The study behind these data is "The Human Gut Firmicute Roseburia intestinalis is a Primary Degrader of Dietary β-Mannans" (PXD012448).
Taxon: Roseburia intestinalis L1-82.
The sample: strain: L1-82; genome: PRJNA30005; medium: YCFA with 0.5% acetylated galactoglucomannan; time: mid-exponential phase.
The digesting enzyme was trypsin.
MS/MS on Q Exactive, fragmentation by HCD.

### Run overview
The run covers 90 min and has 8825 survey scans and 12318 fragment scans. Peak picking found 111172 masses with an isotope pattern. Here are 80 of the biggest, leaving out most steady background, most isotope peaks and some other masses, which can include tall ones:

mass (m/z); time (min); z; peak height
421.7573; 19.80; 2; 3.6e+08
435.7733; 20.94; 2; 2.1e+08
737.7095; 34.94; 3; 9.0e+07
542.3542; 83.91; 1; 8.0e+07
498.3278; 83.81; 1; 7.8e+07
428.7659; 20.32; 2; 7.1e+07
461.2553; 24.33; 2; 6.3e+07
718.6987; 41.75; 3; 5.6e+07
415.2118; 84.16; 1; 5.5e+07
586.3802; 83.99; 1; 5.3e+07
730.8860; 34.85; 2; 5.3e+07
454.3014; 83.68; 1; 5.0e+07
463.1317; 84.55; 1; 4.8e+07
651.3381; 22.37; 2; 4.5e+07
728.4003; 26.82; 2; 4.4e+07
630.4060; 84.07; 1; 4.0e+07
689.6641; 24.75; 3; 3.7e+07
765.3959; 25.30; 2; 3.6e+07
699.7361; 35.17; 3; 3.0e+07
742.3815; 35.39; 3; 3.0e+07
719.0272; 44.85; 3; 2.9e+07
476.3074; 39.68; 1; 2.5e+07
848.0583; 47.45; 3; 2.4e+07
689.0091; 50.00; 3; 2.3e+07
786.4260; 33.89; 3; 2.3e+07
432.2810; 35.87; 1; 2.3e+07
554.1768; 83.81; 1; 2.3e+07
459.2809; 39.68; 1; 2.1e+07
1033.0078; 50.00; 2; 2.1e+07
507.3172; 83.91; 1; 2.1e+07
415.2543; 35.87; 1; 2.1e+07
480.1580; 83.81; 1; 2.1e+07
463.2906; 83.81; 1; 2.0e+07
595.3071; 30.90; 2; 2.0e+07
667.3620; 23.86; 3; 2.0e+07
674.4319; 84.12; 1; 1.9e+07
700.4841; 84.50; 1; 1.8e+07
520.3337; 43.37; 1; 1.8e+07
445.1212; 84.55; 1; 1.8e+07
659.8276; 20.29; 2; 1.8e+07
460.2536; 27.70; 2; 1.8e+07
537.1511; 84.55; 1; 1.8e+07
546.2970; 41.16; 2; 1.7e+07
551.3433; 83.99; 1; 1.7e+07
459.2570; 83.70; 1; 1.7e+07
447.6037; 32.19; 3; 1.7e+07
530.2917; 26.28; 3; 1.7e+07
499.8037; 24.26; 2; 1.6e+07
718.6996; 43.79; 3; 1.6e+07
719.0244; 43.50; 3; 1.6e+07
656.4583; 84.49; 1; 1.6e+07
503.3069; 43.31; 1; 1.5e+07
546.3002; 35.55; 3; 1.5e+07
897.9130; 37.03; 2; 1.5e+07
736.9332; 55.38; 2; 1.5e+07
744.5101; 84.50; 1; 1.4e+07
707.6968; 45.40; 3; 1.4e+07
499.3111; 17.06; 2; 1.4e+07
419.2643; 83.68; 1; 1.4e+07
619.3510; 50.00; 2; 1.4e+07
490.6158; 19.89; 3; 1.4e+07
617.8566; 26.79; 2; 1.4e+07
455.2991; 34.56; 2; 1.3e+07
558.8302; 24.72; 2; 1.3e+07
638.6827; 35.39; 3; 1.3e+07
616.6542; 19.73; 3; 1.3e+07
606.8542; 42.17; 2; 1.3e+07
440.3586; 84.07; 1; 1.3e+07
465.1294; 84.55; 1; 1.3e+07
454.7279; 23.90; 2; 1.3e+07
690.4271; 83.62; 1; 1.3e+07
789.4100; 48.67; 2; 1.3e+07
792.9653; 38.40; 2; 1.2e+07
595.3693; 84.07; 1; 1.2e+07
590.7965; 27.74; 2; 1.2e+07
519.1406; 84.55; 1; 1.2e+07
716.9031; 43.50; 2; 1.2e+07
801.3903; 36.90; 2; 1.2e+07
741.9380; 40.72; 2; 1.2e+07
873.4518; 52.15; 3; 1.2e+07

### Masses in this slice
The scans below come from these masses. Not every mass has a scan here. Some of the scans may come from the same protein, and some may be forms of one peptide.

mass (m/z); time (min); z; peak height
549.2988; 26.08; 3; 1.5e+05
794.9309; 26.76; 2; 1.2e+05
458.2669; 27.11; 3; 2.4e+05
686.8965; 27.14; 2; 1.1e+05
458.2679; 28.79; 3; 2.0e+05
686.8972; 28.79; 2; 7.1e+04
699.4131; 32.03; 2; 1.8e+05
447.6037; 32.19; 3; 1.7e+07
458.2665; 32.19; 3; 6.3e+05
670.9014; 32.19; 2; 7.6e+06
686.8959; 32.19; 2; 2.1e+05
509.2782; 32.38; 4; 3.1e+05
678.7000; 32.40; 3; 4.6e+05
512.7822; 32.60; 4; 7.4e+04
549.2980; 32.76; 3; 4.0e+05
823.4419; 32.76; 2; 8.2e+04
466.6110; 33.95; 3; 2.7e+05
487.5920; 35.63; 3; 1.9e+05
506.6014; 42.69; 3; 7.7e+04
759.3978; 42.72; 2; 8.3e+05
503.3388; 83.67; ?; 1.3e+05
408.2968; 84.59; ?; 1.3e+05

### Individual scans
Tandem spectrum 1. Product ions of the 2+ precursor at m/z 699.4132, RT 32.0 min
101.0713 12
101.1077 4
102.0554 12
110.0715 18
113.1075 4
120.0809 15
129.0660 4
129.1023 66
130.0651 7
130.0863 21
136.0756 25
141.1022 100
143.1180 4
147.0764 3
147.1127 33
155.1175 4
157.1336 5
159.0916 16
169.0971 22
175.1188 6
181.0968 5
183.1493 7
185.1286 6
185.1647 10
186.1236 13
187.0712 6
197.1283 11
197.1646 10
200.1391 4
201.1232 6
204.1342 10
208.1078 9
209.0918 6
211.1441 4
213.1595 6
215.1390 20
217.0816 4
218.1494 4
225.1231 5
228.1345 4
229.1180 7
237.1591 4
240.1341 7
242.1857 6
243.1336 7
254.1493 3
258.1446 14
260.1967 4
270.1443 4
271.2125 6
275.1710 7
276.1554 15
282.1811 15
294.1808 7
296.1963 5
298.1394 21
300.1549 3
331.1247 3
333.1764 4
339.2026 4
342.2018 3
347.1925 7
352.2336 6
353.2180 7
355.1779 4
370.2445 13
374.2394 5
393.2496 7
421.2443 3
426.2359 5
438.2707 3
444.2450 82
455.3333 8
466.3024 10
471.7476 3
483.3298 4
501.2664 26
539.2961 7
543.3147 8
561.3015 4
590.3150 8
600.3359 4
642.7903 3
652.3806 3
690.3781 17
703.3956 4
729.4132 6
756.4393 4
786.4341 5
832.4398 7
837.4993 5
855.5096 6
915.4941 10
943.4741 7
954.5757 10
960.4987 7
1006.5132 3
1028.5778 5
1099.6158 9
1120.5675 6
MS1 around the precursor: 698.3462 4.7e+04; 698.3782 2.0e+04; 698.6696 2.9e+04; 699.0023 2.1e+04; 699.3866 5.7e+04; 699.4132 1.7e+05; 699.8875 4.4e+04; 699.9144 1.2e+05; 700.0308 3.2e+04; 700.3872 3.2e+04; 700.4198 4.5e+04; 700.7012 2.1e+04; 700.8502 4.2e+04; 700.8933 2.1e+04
What each peak is:
y1 +K 147.1127
y2 +E 276.1554
y3 +A 347.1925
y4 +P 444.2450
y5 +V 543.3147
y7 +SV 729.4132
y8 +W 915.4941
y9 +L 1028.5778
y10 +A 1099.6158
b1 +(+57.02)-K 186.1236
b3 +LA 370.2445
b4 +L 483.3298
b6 +WS 756.4393
b7 +V 855.5096
b8 +V 954.5757
y1-H2O 129.1023
y1-NH3 130.0863
y2-H2O 258.1446
y4-H2O 426.2359
b2-NH3 282.1811
b3-H2O 352.2336
b3-NH3 353.2180
b4-NH3 466.3024
b5-NH3 652.3806
b7-H2O 837.4993
a2 271.2125
a4 455.3333
internal VVP 296.1963
internal PAE 298.1394
Imm-K 101.1077
Imm-E 102.0554
Imm-W 159.0916
Proposed peptide: (+57.02)-KLALWSVVPAEK, tentative, 60% or K(+57.02)LALWSVVPAEK, speculative, 25%
Too few site-determining ions to place the modification firmly.
Protein: Membrane-associated protease 1 (RIL182_02785, C7GEE9)

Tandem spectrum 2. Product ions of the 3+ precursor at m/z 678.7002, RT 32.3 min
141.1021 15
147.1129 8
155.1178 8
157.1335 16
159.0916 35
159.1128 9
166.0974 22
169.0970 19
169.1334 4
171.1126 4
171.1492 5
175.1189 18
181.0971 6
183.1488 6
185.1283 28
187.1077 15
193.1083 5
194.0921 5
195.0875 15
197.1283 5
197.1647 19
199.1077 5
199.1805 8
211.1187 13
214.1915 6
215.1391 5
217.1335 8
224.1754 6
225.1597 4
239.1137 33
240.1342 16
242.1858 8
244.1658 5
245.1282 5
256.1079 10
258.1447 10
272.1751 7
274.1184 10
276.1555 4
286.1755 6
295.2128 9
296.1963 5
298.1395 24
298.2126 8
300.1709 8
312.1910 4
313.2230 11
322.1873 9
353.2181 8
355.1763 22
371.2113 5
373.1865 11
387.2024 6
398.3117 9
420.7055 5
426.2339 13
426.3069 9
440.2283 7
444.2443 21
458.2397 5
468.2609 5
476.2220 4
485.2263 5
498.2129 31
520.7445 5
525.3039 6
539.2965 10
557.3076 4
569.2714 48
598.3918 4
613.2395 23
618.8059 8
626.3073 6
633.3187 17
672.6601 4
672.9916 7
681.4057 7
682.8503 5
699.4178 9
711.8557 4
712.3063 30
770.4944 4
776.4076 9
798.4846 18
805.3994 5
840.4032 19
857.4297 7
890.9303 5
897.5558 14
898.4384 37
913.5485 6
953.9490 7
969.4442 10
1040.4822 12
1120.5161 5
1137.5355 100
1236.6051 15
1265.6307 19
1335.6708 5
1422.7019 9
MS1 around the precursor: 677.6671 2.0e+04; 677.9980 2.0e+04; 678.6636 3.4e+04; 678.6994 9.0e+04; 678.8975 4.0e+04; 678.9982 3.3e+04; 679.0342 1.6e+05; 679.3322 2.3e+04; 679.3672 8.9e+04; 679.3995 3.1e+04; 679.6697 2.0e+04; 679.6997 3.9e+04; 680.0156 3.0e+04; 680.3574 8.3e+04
What each peak is:
y1 +R 175.1189
y3 +C(+57.02)Y 498.2129
y4 +D 613.2395
y5 +V 712.3063
y6 +K 840.4032
y6++ 420.7055
y7 +E 969.4442
y7++ 485.2263
y8 +A 1040.4822
y8++ 520.7445
y9 +P 1137.5355
y9++ 569.2714
y10 +V 1236.6051
y10++ 618.8059
y11 +V 1335.6708
y12 +S 1422.7019
y12++ 711.8557
b2 +KL 242.1858
b3 +A 313.2230
b4 +L 426.3069
b6 +WS 699.4178
b7 +V 798.4846
b8 +V 897.5558
y7-H2O++ 476.2220
y9-NH3 1120.5161
b2-H2O 224.1754
b2-NH3 225.1597
b3-H2O 295.2128
b3-NH3 296.1963
b6-H2O 681.4057
a2 214.1915
a4 398.3117
a7 770.4944
internal PA-CO 141.1021
internal LA-CO 157.1335
internal SV-CO 159.1128
internal PA 169.0970
internal VP-CO 169.1334
internal LA 185.1283
internal SV 187.1077
internal VP 197.1283
internal EK-H2O 240.1342
internal WS-H2O 256.1079
internal EK 258.1447
internal LW-CO 272.1751
internal WS 274.1184
internal SVV 286.1755
internal PAE 298.1395
internal LAL 298.2126
internal LW 300.1709
internal WSV-H2O 355.1763
internal WSV 373.1865
internal LWS 387.2024
internal PAEK 426.2339
internal ALWS 458.2397
internal PAEKV 525.3039
Imm-W 159.0916
Proposed peptide: KLALWSVVPAEKVDC(+57.02)YR, firm, 99%
Protein: Membrane-associated protease 1 (RIL182_02785, C7GEE9)

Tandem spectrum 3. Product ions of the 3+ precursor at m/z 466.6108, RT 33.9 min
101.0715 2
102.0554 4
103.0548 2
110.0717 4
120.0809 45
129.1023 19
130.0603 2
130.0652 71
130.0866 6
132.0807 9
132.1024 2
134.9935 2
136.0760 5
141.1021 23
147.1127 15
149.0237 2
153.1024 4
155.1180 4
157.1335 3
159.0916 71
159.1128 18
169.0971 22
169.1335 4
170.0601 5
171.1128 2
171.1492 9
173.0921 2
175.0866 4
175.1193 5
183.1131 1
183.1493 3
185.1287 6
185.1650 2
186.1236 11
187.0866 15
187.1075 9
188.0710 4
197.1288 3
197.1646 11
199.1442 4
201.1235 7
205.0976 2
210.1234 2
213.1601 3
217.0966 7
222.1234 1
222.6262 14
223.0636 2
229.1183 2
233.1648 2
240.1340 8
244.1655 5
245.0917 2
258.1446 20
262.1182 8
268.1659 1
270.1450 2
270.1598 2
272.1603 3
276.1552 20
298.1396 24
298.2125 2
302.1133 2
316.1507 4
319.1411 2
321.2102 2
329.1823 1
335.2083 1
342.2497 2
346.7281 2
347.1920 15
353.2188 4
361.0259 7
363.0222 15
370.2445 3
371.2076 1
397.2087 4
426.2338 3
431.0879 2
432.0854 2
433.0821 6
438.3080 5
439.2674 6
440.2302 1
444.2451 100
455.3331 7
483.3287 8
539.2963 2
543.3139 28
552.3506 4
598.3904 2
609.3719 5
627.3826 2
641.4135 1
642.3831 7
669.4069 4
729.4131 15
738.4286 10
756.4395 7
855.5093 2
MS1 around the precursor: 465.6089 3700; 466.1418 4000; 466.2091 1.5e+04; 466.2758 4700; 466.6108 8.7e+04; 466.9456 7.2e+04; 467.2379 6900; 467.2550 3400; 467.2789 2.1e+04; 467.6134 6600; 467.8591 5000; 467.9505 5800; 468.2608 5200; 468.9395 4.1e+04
What each peak is:
y1 +K 147.1127
y2 +E 276.1552
y3 +A 347.1920
y4 +P 444.2451
y4++ 222.6262
y5 +V 543.3139
y5++ 272.1603
y6 +V 642.3831
y7 +S 729.4131
b3 +K(+57.02)LA 370.2445
b4 +L 483.3287
b5 +W 669.4069
b5++ 335.2083
b6 +S 756.4395
b7 +V 855.5093
y1-H2O 129.1023
y1-NH3 130.0866
y2-H2O 258.1446
y3-H2O 329.1823
y4-H2O 426.2338
b2-H2O++ 141.1021
b3-NH3 353.2188
b4-H2O++ 233.1648
b6-H2O 738.4286
a3 342.2497
a4 455.3331
a5 641.4135
internal LA-CO 157.1335
internal SV-CO 159.1128
internal PA 169.0971
internal VP-CO 169.1335
internal VV-CO 171.1492
internal LA 185.1287
internal SV 187.1075
internal VP 197.1288
internal VV 199.1442
internal VPA 268.1659
internal PAE 298.1396
internal LAL 298.2125
internal ALW 371.2076
internal VPAE 397.2087
Imm-E 102.0554
Imm-W 159.0916
Proposed peptide: K(+57.02)LALWSVVPAEK, tentative, 45% or (+57.02)-KLALWSVVPAEK, tentative, 40%
Too few site-determining ions to place the modification firmly.
Protein: Membrane-associated protease 1 (RIL182_02785, C7GEE9)

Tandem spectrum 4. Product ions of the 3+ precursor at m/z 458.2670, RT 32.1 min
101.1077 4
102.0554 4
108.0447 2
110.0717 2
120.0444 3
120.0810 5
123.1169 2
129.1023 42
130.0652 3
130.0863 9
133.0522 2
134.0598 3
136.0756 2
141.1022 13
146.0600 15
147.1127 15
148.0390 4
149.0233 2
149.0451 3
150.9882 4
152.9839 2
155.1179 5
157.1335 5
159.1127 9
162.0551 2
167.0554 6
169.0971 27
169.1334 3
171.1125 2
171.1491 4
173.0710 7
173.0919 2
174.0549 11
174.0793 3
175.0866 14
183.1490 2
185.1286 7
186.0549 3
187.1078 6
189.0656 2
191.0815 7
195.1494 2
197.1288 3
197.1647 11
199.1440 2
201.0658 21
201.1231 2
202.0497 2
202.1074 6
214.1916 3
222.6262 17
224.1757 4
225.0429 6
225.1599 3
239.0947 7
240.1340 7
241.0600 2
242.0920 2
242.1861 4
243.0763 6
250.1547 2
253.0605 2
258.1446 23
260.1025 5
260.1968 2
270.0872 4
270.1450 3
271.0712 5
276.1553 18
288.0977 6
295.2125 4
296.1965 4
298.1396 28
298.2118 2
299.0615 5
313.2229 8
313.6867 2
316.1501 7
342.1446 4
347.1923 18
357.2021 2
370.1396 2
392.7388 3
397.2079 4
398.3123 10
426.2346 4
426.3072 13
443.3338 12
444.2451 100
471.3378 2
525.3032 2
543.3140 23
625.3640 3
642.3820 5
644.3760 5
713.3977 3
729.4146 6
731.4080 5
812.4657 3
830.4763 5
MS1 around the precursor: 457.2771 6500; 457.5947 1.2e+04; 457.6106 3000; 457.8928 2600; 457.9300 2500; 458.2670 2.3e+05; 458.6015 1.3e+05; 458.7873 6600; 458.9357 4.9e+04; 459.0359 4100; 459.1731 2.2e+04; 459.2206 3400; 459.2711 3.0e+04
Relative to scan 2, this peptide measures about 661.30 Da lighter. Shared peaks include scan 2's b2, b3 and b4.
What each peak is:
y1 +K 147.1127
y2 +E 276.1553
y3 +A 347.1923
y4 +P 444.2451
y4++ 222.6262
y5 +V 543.3140
y6 +V 642.3820
y7 +S 729.4146
b2 +KL 242.1861
b3 +A 313.2229
b4 +L 426.3072
b5 +W(+31.99) 644.3760
b6 +S 731.4080
b7 +V 830.4763
y1-H2O 129.1023
y1-NH3 130.0863
y2-H2O 258.1446
y4-H2O 426.2346
y5-H2O 525.3032
b2-H2O 224.1757
b2-NH3 225.1599
b3-H2O 295.2125
b3-NH3 296.1965
b5-H2O++ 313.6867
b6-H2O 713.3977
b6-H2O++ 357.2021
b7-H2O 812.4657
a1 101.1077
a2 214.1916
a4 398.3123
internal PA-CO 141.1022
internal LA-CO 157.1335
internal SV-CO 159.1127
internal PA 169.0971
internal VP-CO 169.1334
internal VV-CO 171.1491
internal LA 185.1286
internal SV 187.1078
internal VP 197.1288
internal VV 199.1440
internal PAE 298.1396
internal LAL 298.2118
internal VPAE 397.2079
Imm-E 102.0554
Proposed peptide: KLALW(+31.99)SVVPAEK, good, 90%
Protein: Membrane-associated protease 1 (RIL182_02785, C7GEE9)

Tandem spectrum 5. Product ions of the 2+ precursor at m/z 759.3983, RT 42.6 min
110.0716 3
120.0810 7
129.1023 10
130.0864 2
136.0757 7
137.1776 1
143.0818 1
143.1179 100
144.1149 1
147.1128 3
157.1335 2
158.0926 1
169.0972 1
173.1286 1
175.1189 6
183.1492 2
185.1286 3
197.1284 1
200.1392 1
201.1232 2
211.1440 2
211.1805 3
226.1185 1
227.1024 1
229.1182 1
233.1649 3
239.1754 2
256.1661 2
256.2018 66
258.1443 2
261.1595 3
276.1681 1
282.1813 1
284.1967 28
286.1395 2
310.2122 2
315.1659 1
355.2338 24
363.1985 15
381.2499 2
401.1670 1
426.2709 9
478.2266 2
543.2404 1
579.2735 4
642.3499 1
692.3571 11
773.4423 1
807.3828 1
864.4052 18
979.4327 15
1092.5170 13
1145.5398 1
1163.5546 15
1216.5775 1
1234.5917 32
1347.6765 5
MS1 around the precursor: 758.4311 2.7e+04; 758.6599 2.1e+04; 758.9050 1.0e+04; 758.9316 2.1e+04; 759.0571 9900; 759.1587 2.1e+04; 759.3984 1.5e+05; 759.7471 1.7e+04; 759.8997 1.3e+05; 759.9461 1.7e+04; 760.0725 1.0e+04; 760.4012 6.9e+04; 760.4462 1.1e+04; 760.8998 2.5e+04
What each peak is:
y1 +R 175.1189
y2 +T 276.1681
y3 +S 363.1985
y4 +D 478.2266
y5 +T 579.2735
y6 +I 692.3571
y7 +D 807.3828
y8 +G 864.4052
y9 +D 979.4327
y10 +L 1092.5170
y11 +A 1163.5546
y12 +A 1234.5917
y13 +L 1347.6765
b2 +(+57.02)-IL 284.1967
b3 +A 355.2338
b4 +A 426.2709
y1-NH3 158.0926
y11-H2O 1145.5398
y12-H2O 1216.5775
a1 143.1179
a2 256.2018
internal AA 143.0818
internal LA-CO 157.1335
internal LA 185.1286
internal LD-CO 201.1232
internal LD 229.1182
internal LAA 256.1661
internal LDG 286.1395
internal LDGD 401.1670
Proposed peptide: (+57.02)-ILAALDGDITDSTR, good, 85%
Protein: Membrane-associated protease 1 (RIL182_02785, C7GEE9)

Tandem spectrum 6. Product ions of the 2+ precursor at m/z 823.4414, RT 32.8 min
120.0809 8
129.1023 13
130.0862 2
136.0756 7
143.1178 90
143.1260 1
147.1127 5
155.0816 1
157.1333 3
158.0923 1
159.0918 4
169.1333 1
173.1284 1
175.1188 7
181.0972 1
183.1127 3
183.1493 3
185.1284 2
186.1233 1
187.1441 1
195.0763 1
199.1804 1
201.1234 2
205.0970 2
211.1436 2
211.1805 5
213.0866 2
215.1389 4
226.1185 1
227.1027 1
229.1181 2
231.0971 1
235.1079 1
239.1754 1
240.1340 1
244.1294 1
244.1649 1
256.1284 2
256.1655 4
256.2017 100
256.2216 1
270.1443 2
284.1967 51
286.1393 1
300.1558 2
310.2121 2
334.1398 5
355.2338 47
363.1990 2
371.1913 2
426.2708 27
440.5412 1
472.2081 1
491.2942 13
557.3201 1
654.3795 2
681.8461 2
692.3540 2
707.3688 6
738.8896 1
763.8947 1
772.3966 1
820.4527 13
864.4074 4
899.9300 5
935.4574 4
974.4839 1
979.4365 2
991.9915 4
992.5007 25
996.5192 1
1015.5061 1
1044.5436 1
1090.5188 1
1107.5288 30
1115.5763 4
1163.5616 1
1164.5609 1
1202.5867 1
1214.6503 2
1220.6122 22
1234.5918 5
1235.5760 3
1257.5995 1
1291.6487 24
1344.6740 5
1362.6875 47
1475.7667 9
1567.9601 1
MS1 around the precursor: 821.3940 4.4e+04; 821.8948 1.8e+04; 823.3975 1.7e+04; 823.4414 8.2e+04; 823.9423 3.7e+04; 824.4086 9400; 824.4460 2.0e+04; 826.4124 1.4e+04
Compared with scan 5, this peptide measures about 128.09 Da heavier. Recurring here: scan 5's b2, b3 and b4. Shifted by that mass: that scan's y3 to 491.2942 (y4 here), y5 to 707.3688 (y6 here), y6 to 820.4527 (y7 here), y8 to 992.5007 (y9 here), y9 to 1107.5288 (y10 here).
What each peak is:
y1 +K 147.1127
y4 +STR 491.2942
y6 +TD 707.3688
y7 +I 820.4527
y9 +GD 992.5007
y10 +D 1107.5288
y11 +L 1220.6122
y12 +A 1291.6487
y13 +A 1362.6875
y13++ 681.8461
y14 +L 1475.7667
b2 +(+57.02)-IL 284.1967
b3 +A 355.2338
b4 +A 426.2708
b6 +LD 654.3795
y1-H2O 129.1023
y1-NH3 130.0862
y9-H2O 974.4839
y13-H2O 1344.6740
a1 143.1178
a2 256.2017
internal LA-CO 157.1333
internal LA 185.1284
internal IT-CO 187.1441
internal LD-CO 201.1234
internal IT 215.1389
internal LD 229.1181
internal LAA 256.1655
internal LDG 286.1393
internal ALD 300.1558
internal AALD 371.1913
Proposed peptide: (+57.02)-ILAALDGDITDSTRK, good, 85%
Protein: Membrane-associated protease 1 (RIL182_02785, C7GEE9)

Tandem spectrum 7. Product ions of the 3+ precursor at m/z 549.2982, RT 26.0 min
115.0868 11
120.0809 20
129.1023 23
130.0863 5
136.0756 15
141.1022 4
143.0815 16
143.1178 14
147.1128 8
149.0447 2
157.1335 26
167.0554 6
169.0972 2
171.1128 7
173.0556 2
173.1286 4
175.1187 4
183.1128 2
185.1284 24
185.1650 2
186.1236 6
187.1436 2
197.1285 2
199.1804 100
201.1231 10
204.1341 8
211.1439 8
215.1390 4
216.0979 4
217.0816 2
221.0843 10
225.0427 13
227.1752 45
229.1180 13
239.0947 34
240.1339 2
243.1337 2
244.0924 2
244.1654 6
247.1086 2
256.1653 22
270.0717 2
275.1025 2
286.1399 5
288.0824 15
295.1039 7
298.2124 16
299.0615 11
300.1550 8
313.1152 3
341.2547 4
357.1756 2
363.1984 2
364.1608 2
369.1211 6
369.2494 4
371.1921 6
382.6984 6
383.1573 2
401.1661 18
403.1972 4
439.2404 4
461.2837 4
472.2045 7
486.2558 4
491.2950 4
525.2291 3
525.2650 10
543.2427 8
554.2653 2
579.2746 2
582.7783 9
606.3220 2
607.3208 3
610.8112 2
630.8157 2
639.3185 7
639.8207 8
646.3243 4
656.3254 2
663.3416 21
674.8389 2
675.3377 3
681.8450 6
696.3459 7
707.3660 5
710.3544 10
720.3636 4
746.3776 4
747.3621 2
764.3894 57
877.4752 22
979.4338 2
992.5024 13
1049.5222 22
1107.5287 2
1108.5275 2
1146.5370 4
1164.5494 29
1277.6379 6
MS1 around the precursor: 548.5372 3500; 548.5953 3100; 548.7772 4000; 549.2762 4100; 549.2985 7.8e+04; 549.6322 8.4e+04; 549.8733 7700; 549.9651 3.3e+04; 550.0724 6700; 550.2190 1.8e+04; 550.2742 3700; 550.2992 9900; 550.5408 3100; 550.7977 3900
What each peak is:
y1 +K 147.1128
y4 +STR 491.2950
y5 +D(+57.02) 663.3416
y6 +T 764.3894
y6++ 382.6984
y7 +I 877.4752
y7++ 439.2404
y8 +D 992.5024
y9 +G 1049.5222
y9++ 525.2650
y10 +D 1164.5494
y10++ 582.7783
y11 +L 1277.6379
y11++ 639.3185
y12++ +A 674.8389
y13++ +A 710.3544
b2 +IL 227.1752
b3 +A 298.2124
b4 +A 369.2494
y1-H2O 129.1023
y1-NH3 130.0863
y6-H2O 746.3776
y6-NH3 747.3621
y10-H2O 1146.5370
a2 199.1804
a4 341.2547
internal AA-CO 115.0868
internal AA 143.0815
internal LA-CO 157.1335
internal DG 173.0556
internal LA 185.1284
internal IT-CO 187.1436
internal IT-H2O 197.1285
internal LD-CO 201.1231
internal IT 215.1390
internal LD 229.1180
internal LAA 256.1653
internal LDG 286.1399
internal DGD 288.0824
internal ALD 300.1550
internal ALDG 357.1756
internal AALD 371.1921
internal LDGD 401.1661
y11++ isotope 639.8207
y12++ isotope 675.3377
Proposed peptide: ILAALDGDITD(+57.02)STRK, fair, 70% or ILAALDGDITDSTRK(+57.02), speculative, 5%
Too few site-determining ions to place the modification firmly.
Protein: Membrane-associated protease 1 (RIL182_02785, C7GEE9), if the peptide is right

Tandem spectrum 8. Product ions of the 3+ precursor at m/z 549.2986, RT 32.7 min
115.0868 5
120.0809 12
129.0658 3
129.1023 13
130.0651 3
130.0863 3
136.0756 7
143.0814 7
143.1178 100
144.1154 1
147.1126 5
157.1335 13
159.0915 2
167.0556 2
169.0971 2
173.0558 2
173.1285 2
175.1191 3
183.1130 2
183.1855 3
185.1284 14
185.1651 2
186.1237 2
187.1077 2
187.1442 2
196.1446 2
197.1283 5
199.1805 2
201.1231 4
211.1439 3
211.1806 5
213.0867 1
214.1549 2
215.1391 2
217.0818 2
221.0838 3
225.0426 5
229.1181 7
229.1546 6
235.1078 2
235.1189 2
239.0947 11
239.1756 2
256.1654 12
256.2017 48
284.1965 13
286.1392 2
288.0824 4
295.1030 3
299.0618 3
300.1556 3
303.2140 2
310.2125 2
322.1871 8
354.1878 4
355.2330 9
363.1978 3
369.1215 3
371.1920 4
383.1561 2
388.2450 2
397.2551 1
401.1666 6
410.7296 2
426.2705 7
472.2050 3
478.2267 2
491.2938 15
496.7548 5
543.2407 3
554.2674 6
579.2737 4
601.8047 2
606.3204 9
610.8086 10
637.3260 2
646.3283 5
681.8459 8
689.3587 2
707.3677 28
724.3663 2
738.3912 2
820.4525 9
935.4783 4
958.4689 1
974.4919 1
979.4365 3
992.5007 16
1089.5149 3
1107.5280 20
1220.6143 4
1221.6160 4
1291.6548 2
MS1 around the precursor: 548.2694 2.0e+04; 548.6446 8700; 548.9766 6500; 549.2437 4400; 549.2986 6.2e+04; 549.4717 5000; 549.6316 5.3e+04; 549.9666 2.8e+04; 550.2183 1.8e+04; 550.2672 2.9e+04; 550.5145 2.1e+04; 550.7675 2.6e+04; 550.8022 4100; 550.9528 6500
The same neutral mass as scan 6, in a different charge state and at about the same time. Shared peaks include scan 6's y4, y6, y7, y9, y10, y11, y12 and y13++.
What each peak is:
y1 +K 147.1126
y2 +R 303.2140
y4 +ST 491.2938
y5 +D 606.3204
y6 +T 707.3677
y6++ 354.1878
y7 +I 820.4525
y7++ 410.7296
y8 +D 935.4783
y9 +G 992.5007
y9++ 496.7548
y10 +D 1107.5280
y10++ 554.2674
y11 +L 1220.6143
y11++ 610.8086
y12 +A 1291.6548
y12++ 646.3283
y13++ +A 681.8459
y14++ +L 738.3912
b2 +(+57.02)-IL 284.1965
b3 +A 355.2330
b4 +A 426.2705
y1-H2O 129.1023
y1-NH3 130.0863
y6-H2O 689.3587
y9-H2O 974.4919
y10-H2O 1089.5149
y11-H2O++ 601.8047
y12-H2O++ 637.3260
a1 143.1178
a2 256.2017
internal AA-CO 115.0868
internal AA 143.0814
internal LA-CO 157.1335
internal DG 173.0558
internal LA 185.1284
internal IT-CO 187.1442
internal IT-H2O 197.1283
internal LD-CO 201.1231
internal IT 215.1391
internal TD 217.0818
internal LD 229.1181
internal LAA 256.1654
internal LDG 286.1392
internal DGD 288.0824
internal ALD 300.1556
internal AALD 371.1920
internal LDGD 401.1666
y11 isotope 1221.6160
Proposed peptide: (+57.02)-ILAALDGDITDSTRK, good, 85%
Protein: Membrane-associated protease 1 (RIL182_02785, C7GEE9)

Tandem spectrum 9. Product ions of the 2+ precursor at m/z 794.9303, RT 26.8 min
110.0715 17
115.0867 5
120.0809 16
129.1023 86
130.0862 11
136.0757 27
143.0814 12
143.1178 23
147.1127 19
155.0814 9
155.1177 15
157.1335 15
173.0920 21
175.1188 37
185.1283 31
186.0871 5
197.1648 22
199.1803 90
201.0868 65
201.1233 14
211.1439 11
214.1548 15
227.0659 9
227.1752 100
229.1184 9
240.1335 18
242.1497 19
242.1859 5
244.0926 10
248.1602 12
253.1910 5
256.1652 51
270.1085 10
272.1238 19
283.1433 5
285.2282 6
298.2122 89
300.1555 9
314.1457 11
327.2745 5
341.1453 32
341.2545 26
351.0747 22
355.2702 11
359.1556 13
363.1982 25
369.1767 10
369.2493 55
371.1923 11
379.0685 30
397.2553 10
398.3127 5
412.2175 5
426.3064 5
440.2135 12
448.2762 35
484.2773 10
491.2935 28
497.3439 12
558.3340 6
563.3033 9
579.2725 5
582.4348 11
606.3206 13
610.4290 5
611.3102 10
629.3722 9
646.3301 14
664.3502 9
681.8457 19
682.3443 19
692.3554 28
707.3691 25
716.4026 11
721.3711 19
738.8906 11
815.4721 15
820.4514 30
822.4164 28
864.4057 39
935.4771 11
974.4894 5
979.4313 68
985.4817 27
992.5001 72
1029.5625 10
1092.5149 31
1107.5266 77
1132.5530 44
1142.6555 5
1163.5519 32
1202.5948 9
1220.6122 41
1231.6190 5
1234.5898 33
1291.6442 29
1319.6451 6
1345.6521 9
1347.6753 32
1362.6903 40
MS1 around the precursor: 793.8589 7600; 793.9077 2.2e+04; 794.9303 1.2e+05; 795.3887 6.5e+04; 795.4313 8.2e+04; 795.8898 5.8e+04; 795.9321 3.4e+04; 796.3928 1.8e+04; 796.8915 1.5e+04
Relative to scan 6, this peptide measures about 57.02 Da lighter. Recurring here: that scan's y6, y7, y9, y10, y11, y12, y13 and y13++. Moved by the same mass: that scan's b2 to 227.1752, b3 to 298.2122, b4 to 369.2493.
What each peak is:
y1 +K 147.1127
y4 +STR 491.2935
y5 +D 606.3206
y6 +T 707.3691
y7 +I 820.4514
y8 +D 935.4771
y9 +G 992.5001
y10 +D 1107.5266
y11 +L 1220.6122
y12 +A 1291.6442
y12++ 646.3301
y13 +A 1362.6903
y13++ 681.8457
b2 +IL 227.1752
b3 +A 298.2122
b4 +A 369.2493
y1-H2O 129.1023
y1-NH3 130.0862
y9-H2O 974.4894
y11-H2O 1202.5948
y13-NH3 1345.6521
a2 199.1803
a4 341.2545
internal LAA 256.1652
internal ALD 300.1555
internal AALD 371.1923
y13++ isotope 682.3443
Proposed peptide: ILAALDGDITDSTRK, firm, 99%
Protein: Membrane-associated protease 1 (RIL182_02785, C7GEE9)

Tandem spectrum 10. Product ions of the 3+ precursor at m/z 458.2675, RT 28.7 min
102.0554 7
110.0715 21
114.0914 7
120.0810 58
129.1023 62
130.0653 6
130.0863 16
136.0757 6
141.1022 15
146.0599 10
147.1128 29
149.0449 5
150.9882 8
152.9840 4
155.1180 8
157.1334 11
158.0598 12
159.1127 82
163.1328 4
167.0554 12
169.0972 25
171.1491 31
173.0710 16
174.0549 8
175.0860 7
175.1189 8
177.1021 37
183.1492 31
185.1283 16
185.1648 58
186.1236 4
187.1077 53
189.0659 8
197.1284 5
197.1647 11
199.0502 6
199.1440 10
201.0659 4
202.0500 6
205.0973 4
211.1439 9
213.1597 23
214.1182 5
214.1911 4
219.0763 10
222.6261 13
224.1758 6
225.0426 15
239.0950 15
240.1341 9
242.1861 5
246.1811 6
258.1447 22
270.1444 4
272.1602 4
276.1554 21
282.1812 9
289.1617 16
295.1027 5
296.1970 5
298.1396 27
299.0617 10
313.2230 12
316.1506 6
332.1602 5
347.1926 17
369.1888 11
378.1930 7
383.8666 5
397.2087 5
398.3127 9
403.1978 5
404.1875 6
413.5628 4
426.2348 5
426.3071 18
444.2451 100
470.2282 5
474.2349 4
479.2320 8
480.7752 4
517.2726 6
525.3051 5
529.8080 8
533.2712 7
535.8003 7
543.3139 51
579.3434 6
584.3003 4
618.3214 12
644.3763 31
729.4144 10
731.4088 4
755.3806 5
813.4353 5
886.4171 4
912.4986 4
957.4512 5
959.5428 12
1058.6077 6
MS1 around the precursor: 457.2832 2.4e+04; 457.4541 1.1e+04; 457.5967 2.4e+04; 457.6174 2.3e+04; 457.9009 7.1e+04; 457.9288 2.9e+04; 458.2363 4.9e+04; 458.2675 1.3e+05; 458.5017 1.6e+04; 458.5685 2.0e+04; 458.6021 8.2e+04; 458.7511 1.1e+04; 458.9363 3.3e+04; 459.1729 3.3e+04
Same precursor as scan 4, but 3 min earlier. Recurring here: scan 4's b6, y1, y2, y3, y4, y4++, y5 and y7.
What each peak is:
y1 +K 147.1128
y2 +E 276.1554
y3 +A 347.1926
y4 +P 444.2451
y4++ 222.6261
y5 +V 543.3139
y5++ 272.1602
y7 +SV 729.4144
b2 +KL 242.1861
b3 +A 313.2230
b4 +L 426.3071
b5 +W(+31.99) 644.3763
b6 +S 731.4088
y1-H2O 129.1023
y1-NH3 130.0863
y2-H2O 258.1447
y4-H2O 426.2348
y5-H2O 525.3051
b2-H2O 224.1758
b3-NH3 296.1970
a2 214.1911
a4 398.3127
internal PAE 298.1396
internal VPAE 397.2087
internal ALW(+31.99) 403.1978
Imm-E 102.0554
Proposed peptide: KLALW(+31.99)SVVPAEK, good, 90%
Protein: Membrane-associated protease 1 (RIL182_02785, C7GEE9)

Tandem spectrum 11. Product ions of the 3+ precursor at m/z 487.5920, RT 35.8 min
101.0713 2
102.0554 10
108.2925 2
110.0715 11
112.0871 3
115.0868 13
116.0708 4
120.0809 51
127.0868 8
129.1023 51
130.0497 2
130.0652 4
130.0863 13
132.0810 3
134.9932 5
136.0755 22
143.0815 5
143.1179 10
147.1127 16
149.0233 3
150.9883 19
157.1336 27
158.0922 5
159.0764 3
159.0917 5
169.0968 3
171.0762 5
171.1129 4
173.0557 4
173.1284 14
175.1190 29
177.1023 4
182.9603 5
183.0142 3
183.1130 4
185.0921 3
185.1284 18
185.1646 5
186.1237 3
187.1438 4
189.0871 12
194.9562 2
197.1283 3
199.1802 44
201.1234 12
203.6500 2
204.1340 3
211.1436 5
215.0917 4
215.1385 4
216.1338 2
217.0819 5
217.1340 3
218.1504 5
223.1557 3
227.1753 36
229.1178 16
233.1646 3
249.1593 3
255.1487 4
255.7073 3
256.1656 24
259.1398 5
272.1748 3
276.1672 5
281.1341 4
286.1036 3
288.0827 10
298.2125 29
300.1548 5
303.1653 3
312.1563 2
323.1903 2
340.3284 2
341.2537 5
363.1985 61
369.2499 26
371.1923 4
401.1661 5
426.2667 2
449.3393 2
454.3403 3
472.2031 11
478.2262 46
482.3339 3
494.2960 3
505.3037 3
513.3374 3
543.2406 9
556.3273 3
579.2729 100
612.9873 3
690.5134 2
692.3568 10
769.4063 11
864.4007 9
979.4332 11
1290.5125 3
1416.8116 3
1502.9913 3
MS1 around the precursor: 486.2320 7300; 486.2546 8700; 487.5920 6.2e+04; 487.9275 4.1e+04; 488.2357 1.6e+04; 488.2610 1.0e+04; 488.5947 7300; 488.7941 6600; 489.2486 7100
Compared with scan 5, the neutral mass is about 57.03 Da lighter. The peaks in common include that scan's y1, y2, y3, y4, y5, y6, y8 and y9. Moved by the same mass: scan 5's b2 to 227.1753, b3 to 298.2125, b4 to 369.2499.
What each peak is:
y1 +R 175.1190
y2 +T 276.1672
y3 +S 363.1985
y4 +D 478.2262
y5 +T 579.2729
y6 +I 692.3568
y8 +GD 864.4007
y9 +D 979.4332
b2 +IL 227.1753
b3 +A 298.2125
b4 +A 369.2499
b5 +L 482.3339
b8 +DGD 769.4063
y1-NH3 158.0922
y2-NH3 259.1398
y5-H2O++ 281.1341
a2 199.1802
a4 341.2537
a5 454.3403
internal AA-CO 115.0868
internal AA 143.0815
internal LA-CO 157.1336
internal ST-H2O 171.0762
internal DG 173.0557
internal LA 185.1284
internal IT-CO 187.1438
internal ST 189.0871
internal IT-H2O 197.1283
internal LD-CO 201.1234
internal IT 215.1385
internal TD 217.0819
internal LD 229.1178
internal LAA 256.1656
internal DGD 288.0827
internal ALD 300.1548
internal AALD 371.1923
internal LDGD 401.1661
Imm-R-NH3 112.0871
Proposed peptide: ILAALDGDITDSTR, firm, 99%
Protein: Membrane-associated protease 1 (RIL182_02785, C7GEE9)

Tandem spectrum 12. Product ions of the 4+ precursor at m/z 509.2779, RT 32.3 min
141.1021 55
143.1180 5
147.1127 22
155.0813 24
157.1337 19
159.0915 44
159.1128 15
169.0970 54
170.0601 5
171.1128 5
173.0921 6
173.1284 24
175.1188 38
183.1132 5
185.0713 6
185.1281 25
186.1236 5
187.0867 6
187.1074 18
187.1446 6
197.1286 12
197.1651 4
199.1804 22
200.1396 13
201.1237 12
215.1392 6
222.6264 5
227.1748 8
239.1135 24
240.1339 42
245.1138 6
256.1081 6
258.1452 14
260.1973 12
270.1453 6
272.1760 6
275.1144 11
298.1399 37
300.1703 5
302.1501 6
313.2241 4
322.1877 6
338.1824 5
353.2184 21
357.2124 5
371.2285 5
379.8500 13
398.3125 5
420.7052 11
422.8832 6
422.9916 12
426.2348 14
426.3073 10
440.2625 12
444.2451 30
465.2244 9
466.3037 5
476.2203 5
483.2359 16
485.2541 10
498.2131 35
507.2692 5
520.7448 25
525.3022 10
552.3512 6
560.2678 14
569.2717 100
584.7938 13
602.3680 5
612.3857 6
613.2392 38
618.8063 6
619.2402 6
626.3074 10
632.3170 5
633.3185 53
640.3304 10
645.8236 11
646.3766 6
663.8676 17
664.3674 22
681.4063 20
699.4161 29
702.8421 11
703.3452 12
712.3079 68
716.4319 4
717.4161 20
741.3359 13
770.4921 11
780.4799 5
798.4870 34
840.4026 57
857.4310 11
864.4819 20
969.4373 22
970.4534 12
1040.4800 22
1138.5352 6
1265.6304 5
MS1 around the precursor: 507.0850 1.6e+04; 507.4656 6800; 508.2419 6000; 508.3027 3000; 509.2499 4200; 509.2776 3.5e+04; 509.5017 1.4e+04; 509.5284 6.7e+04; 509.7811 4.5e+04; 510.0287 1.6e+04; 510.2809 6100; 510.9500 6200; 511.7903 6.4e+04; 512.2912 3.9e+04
The same neutral mass as scan 2, at another charge and at about the same time. The peaks in common include that scan's y5, y6, y6++, y7, y8, y8++, y9++ and y10++.
What each peak is:
y1 +R 175.1188
y2 +Y 338.1824
y3 +C(+57.02) 498.2131
y4 +D 613.2392
y5 +V 712.3079
y6 +K 840.4026
y6++ 420.7052
y7 +E 969.4373
y8 +A 1040.4800
y8++ 520.7448
y9++ +P 569.2717
y9+++ 379.8500
y10++ +V 618.8063
b3 +KLA 313.2241
b4 +L 426.3073
b5 +W 612.3857
b6 +S 699.4161
b7 +V 798.4870
y7-H2O++ 476.2203
y9-H2O++ 560.2678
y12-NH3++ 703.3452
b6-H2O 681.4063
b7-H2O 780.4799
a4 398.3125
a7 770.4921
internal PAE 298.1399
internal EKV 357.2124
internal PAEK 426.2348
internal PAEKV 525.3022
internal PAEKVD 640.3304
Imm-W 159.0915
Proposed peptide: KLALWSVVPAEKVDC(+57.02)YR, firm, 98%
Protein: Membrane-associated protease 1 (RIL182_02785, C7GEE9)
Apparently also in the isolation window: GPFADASLLK/2 at m/z 509.78, with y1 147.1127, b2 155.0813, y2 260.1973, b3 302.1501, y6 646.3766, y7 717.4161, y8 864.4819

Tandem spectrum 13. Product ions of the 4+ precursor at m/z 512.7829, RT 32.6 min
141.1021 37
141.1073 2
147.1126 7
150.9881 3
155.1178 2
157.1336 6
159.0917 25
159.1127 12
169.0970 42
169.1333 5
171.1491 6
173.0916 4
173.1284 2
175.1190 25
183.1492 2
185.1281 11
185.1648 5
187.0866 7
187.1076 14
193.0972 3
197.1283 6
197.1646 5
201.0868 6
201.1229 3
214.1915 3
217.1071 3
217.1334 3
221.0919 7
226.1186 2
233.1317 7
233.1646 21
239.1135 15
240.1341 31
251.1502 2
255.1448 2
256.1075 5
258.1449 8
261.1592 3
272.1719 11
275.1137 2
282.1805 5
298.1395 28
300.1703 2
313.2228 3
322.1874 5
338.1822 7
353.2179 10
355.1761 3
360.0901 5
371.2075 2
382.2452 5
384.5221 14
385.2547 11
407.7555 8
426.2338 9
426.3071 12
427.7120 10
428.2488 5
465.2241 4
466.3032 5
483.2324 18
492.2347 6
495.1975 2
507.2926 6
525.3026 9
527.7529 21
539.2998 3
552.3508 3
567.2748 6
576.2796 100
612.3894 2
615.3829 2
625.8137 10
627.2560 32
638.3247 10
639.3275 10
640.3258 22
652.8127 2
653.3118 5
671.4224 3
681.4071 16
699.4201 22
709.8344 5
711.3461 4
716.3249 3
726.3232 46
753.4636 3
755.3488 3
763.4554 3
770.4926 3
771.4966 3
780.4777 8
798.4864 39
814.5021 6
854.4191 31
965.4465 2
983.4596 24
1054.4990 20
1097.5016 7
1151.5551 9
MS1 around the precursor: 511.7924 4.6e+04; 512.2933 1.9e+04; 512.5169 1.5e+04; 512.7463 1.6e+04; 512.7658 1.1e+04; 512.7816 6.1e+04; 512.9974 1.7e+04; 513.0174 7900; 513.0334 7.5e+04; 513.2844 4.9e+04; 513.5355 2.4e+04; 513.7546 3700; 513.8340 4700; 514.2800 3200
What each peak is: no ion series assigned
Proposed peptide: not identified

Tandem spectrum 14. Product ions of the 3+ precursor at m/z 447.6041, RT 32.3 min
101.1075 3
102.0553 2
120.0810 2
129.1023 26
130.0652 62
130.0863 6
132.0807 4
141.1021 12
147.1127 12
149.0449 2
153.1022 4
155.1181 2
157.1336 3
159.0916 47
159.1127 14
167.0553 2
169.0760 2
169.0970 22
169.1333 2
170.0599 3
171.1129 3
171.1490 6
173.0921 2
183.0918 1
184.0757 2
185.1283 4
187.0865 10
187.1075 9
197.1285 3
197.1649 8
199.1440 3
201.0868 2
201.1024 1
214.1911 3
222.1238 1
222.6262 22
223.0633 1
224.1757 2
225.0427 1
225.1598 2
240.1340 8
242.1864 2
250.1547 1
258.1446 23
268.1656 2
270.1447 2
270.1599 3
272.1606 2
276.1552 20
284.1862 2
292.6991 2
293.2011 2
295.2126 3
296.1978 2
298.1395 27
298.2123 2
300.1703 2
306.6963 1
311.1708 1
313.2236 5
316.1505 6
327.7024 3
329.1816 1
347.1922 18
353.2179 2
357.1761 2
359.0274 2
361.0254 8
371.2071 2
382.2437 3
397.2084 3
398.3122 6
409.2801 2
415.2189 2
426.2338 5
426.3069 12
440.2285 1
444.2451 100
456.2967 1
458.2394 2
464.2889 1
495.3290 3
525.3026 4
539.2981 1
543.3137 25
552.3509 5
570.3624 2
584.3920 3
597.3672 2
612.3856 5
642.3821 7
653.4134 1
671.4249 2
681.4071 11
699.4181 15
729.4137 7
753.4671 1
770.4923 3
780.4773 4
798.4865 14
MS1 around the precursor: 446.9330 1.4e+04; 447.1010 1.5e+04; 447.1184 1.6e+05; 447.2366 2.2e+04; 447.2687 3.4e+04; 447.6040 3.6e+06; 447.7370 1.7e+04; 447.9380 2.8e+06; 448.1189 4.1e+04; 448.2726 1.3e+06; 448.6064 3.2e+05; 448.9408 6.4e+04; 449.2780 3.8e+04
Compared with scan 4, this peptide measures about 31.99 Da lighter. Recurring here: that scan's y1, y2, y3, y4, y4++, y5, y6 and y7. Shifted by that mass: scan 4's b5 to 612.3856, b6 to 699.4181, b7 to 798.4865.
What each peak is:
y1 +K 147.1127
y2 +E 276.1552
y3 +A 347.1922
y4 +P 444.2451
y4++ 222.6262
y5 +V 543.3137
y5++ 272.1606
y6 +V 642.3821
y7 +S 729.4137
b2 +KL 242.1864
b3 +A 313.2236
b4 +L 426.3069
b5 +W 612.3856
b5++ 306.6963
b6 +S 699.4181
b7 +V 798.4865
y1-H2O 129.1023
y1-NH3 130.0863
y2-H2O 258.1446
y3-H2O 329.1816
y4-H2O 426.2338
y5-H2O 525.3026
b2-H2O 224.1757
b2-NH3 225.1598
b3-H2O 295.2126
b3-NH3 296.1978
b4-NH3 409.2801
b6-H2O 681.4071
b7-H2O 780.4773
a1 101.1075
a2 214.1911
a4 398.3122
a5 584.3920
a6 671.4249
a7 770.4923
internal PA-CO 141.1021
internal LA-CO 157.1336
internal SV-CO 159.1127
internal PA 169.0970
internal VP-CO 169.1333
internal VV-CO 171.1490
internal AE-CO 173.0921
internal LA 185.1283
internal SV 187.1075
internal VP 197.1285
internal VV 199.1440
internal AE 201.0868
internal VPA 268.1656
internal PAE 298.1395
internal LAL 298.2123
internal LW 300.1703
internal ALW 371.2071
internal VPAE 397.2084
internal ALWS 458.2394
Imm-E 102.0553
Imm-W 159.0916
Proposed peptide: KLALWSVVPAEK, firm, 99%
Protein: Membrane-associated protease 1 (RIL182_02785, C7GEE9)

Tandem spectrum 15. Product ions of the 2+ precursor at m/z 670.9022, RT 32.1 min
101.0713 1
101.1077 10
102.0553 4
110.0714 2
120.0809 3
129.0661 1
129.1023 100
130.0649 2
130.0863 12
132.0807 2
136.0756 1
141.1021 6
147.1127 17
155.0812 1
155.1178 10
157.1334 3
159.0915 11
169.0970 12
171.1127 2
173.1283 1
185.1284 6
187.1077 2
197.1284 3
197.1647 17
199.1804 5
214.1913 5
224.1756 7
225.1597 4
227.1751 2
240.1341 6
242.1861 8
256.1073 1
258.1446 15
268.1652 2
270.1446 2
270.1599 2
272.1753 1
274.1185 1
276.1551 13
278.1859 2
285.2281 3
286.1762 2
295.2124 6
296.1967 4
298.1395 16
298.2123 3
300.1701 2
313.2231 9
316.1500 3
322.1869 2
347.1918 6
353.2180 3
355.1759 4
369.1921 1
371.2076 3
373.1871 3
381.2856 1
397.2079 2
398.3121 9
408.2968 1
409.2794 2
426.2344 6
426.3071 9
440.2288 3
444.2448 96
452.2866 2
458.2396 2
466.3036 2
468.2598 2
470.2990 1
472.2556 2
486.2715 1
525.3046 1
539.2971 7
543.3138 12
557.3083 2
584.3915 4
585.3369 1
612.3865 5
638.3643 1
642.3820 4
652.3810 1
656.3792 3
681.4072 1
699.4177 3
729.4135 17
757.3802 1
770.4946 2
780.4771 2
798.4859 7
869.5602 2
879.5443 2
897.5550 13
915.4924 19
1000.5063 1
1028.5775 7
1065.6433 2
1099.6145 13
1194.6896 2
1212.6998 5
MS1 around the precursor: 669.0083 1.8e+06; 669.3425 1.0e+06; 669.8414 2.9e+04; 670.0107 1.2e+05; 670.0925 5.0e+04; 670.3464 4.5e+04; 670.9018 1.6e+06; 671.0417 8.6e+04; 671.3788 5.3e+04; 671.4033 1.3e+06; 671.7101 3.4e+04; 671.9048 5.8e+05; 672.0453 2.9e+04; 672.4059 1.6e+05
Same neutral mass as scan 14, in a different charge state and at about the same time. Recurring here: scan 14's b7, y1, y2, y3, y4, y5, y6 and y7.
What each peak is:
y1 +K 147.1127
y2 +E 276.1551
y3 +A 347.1918
y4 +P 444.2448
y5 +V 543.3138
y6 +V 642.3820
y7 +S 729.4135
y8 +W 915.4924
y9 +L 1028.5775
y10 +A 1099.6145
y11 +L 1212.6998
b2 +KL 242.1861
b3 +A 313.2231
b4 +L 426.3071
b5 +W 612.3865
b6 +S 699.4177
b7 +V 798.4859
b8 +V 897.5550
b10 +PA 1065.6433
b11 +E 1194.6896
y1-H2O 129.1023
y1-NH3 130.0863
y2-H2O 258.1446
y4-H2O 426.2344
y5-H2O 525.3046
b2-H2O 224.1756
b2-NH3 225.1597
b3-H2O 295.2124
b3-NH3 296.1967
b4-H2O 408.2968
b4-NH3 409.2794
b6-H2O 681.4072
b7-H2O 780.4771
b8-H2O 879.5443
a1 101.1077
a2 214.1913
a3 285.2281
a4 398.3121
a5 584.3915
a7 770.4946
a8 869.5602
internal PA-CO 141.1021
internal LA-CO 157.1334
internal PA 169.0970
internal LA 185.1284
internal SV 187.1077
internal VP 197.1284
internal WS-H2O 256.1073
internal VPA 268.1652
internal LW-CO 272.1753
internal WS 274.1185
internal SVV 286.1762
internal PAE 298.1395
internal LAL 298.2123
internal LW 300.1701
internal WSV-H2O 355.1759
internal ALW 371.2076
internal WSV 373.1871
internal VPAE 397.2079
internal ALWS 458.2396
internal WSVV 472.2556
internal LWSV 486.2715
Imm-E 102.0553
Imm-W 159.0915
Proposed peptide: KLALWSVVPAEK, firm, 99%
Protein: Membrane-associated protease 1 (RIL182_02785, C7GEE9)

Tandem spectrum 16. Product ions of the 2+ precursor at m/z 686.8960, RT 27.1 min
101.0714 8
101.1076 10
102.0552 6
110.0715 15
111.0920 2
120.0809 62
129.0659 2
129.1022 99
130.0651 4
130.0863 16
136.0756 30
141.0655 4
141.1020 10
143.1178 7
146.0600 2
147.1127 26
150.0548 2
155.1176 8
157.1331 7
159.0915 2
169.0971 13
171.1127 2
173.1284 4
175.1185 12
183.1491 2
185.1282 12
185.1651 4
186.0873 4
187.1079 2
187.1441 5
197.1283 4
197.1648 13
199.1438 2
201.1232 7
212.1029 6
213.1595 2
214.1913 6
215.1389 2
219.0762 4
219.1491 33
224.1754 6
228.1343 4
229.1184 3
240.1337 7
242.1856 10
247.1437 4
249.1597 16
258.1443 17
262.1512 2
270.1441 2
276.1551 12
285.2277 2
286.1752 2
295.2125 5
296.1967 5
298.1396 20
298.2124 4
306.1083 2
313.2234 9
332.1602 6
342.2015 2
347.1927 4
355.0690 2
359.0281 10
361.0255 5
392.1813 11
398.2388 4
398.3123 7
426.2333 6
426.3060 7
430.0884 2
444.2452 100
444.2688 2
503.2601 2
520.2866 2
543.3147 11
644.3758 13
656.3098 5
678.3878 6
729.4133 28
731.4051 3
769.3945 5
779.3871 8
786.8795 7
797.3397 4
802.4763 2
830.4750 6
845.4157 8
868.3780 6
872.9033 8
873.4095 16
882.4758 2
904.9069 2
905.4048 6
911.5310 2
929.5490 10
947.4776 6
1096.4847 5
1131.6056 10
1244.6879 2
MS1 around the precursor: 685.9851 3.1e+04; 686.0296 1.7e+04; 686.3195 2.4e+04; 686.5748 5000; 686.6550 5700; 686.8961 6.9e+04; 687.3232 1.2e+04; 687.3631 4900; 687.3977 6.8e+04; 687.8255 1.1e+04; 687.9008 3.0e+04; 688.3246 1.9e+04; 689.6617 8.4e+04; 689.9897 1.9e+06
Same neutral mass as scan 4, at another charge, but 5 min earlier. The peaks in common include scan 4's b6, b7, y1, y2, y3, y4, y5 and y7.
What each peak is:
y1 +K 147.1127
y2 +E 276.1551
y3 +A 347.1927
y4 +P 444.2452
y5 +V 543.3147
y7 +SV 729.4133
y8 +W(+31.99) 947.4776
y10 +AL 1131.6056
y11 +L 1244.6879
b2 +KL 242.1856
b3 +A 313.2234
b4 +L 426.3060
b5 +W(+31.99) 644.3758
b6 +S 731.4051
b7 +V 830.4750
b8 +V 929.5490
y1-H2O 129.1022
y1-NH3 130.0863
y2-H2O 258.1443
y4-H2O 426.2333
b2-H2O 224.1754
b3-H2O 295.2125
b3-NH3 296.1967
b8-H2O 911.5310
a1 101.1076
a2 214.1913
a3 285.2277
a4 398.3123
a7 802.4763
precursor-NH3++ 678.3878
internal SVV 286.1752
internal PAE 298.1396
internal LAL 298.2124
Imm-E 102.0552
Imm-W 159.0915
Proposed peptide: KLALW(+31.99)SVVPAEK, good, 90%
Protein: Membrane-associated protease 1 (RIL182_02785, C7GEE9)

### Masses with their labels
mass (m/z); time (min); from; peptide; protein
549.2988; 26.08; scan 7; ILAALDGDITD(+57.02)STRK (uncertain); Membrane-associated protease 1 (C7GEE9), if the peptide is right
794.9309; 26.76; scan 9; ILAALDGDITDSTRK; Membrane-associated protease 1 (C7GEE9)
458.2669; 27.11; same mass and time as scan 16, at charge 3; KLALW(+31.99)SVVPAEK; Membrane-associated protease 1 (C7GEE9)
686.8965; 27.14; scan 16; KLALW(+31.99)SVVPAEK; Membrane-associated protease 1 (C7GEE9)
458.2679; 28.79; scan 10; KLALW(+31.99)SVVPAEK; Membrane-associated protease 1 (C7GEE9)
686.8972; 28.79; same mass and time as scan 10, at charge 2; KLALW(+31.99)SVVPAEK; Membrane-associated protease 1 (C7GEE9)
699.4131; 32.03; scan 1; (+57.02)-KLALWSVVPAEK (site uncertain); Membrane-associated protease 1 (C7GEE9)
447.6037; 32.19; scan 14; KLALWSVVPAEK; Membrane-associated protease 1 (C7GEE9)
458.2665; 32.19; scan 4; KLALW(+31.99)SVVPAEK; Membrane-associated protease 1 (C7GEE9)
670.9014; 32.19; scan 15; KLALWSVVPAEK; Membrane-associated protease 1 (C7GEE9)
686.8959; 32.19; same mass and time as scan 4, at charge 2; KLALW(+31.99)SVVPAEK; Membrane-associated protease 1 (C7GEE9)
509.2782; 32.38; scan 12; KLALWSVVPAEKVDC(+57.02)YR; Membrane-associated protease 1 (C7GEE9)
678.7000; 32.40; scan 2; KLALWSVVPAEKVDC(+57.02)YR; Membrane-associated protease 1 (C7GEE9)
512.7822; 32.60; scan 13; unknown; -
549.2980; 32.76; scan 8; (+57.02)-ILAALDGDITDSTRK; Membrane-associated protease 1 (C7GEE9)
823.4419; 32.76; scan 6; (+57.02)-ILAALDGDITDSTRK; Membrane-associated protease 1 (C7GEE9)
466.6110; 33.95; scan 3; K(+57.02)LALWSVVPAEK (site uncertain); Membrane-associated protease 1 (C7GEE9)
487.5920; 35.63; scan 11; ILAALDGDITDSTR; Membrane-associated protease 1 (C7GEE9)
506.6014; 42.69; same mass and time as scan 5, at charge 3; (+57.02)-ILAALDGDITDSTR; Membrane-associated protease 1 (C7GEE9)
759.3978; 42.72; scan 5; (+57.02)-ILAALDGDITDSTR; Membrane-associated protease 1 (C7GEE9)
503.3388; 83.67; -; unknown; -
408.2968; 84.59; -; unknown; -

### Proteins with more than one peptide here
- Scans 1, 2, 3, 4, 5, 6, 8, 9, 10, 11, 12, 14, 15 and 16: 4 peptides of Membrane-associated protease 1 (RIL182_02785, C7GEE9). These scans cover residues 50-80 of its 141 residues. Scan 7 may belong here too.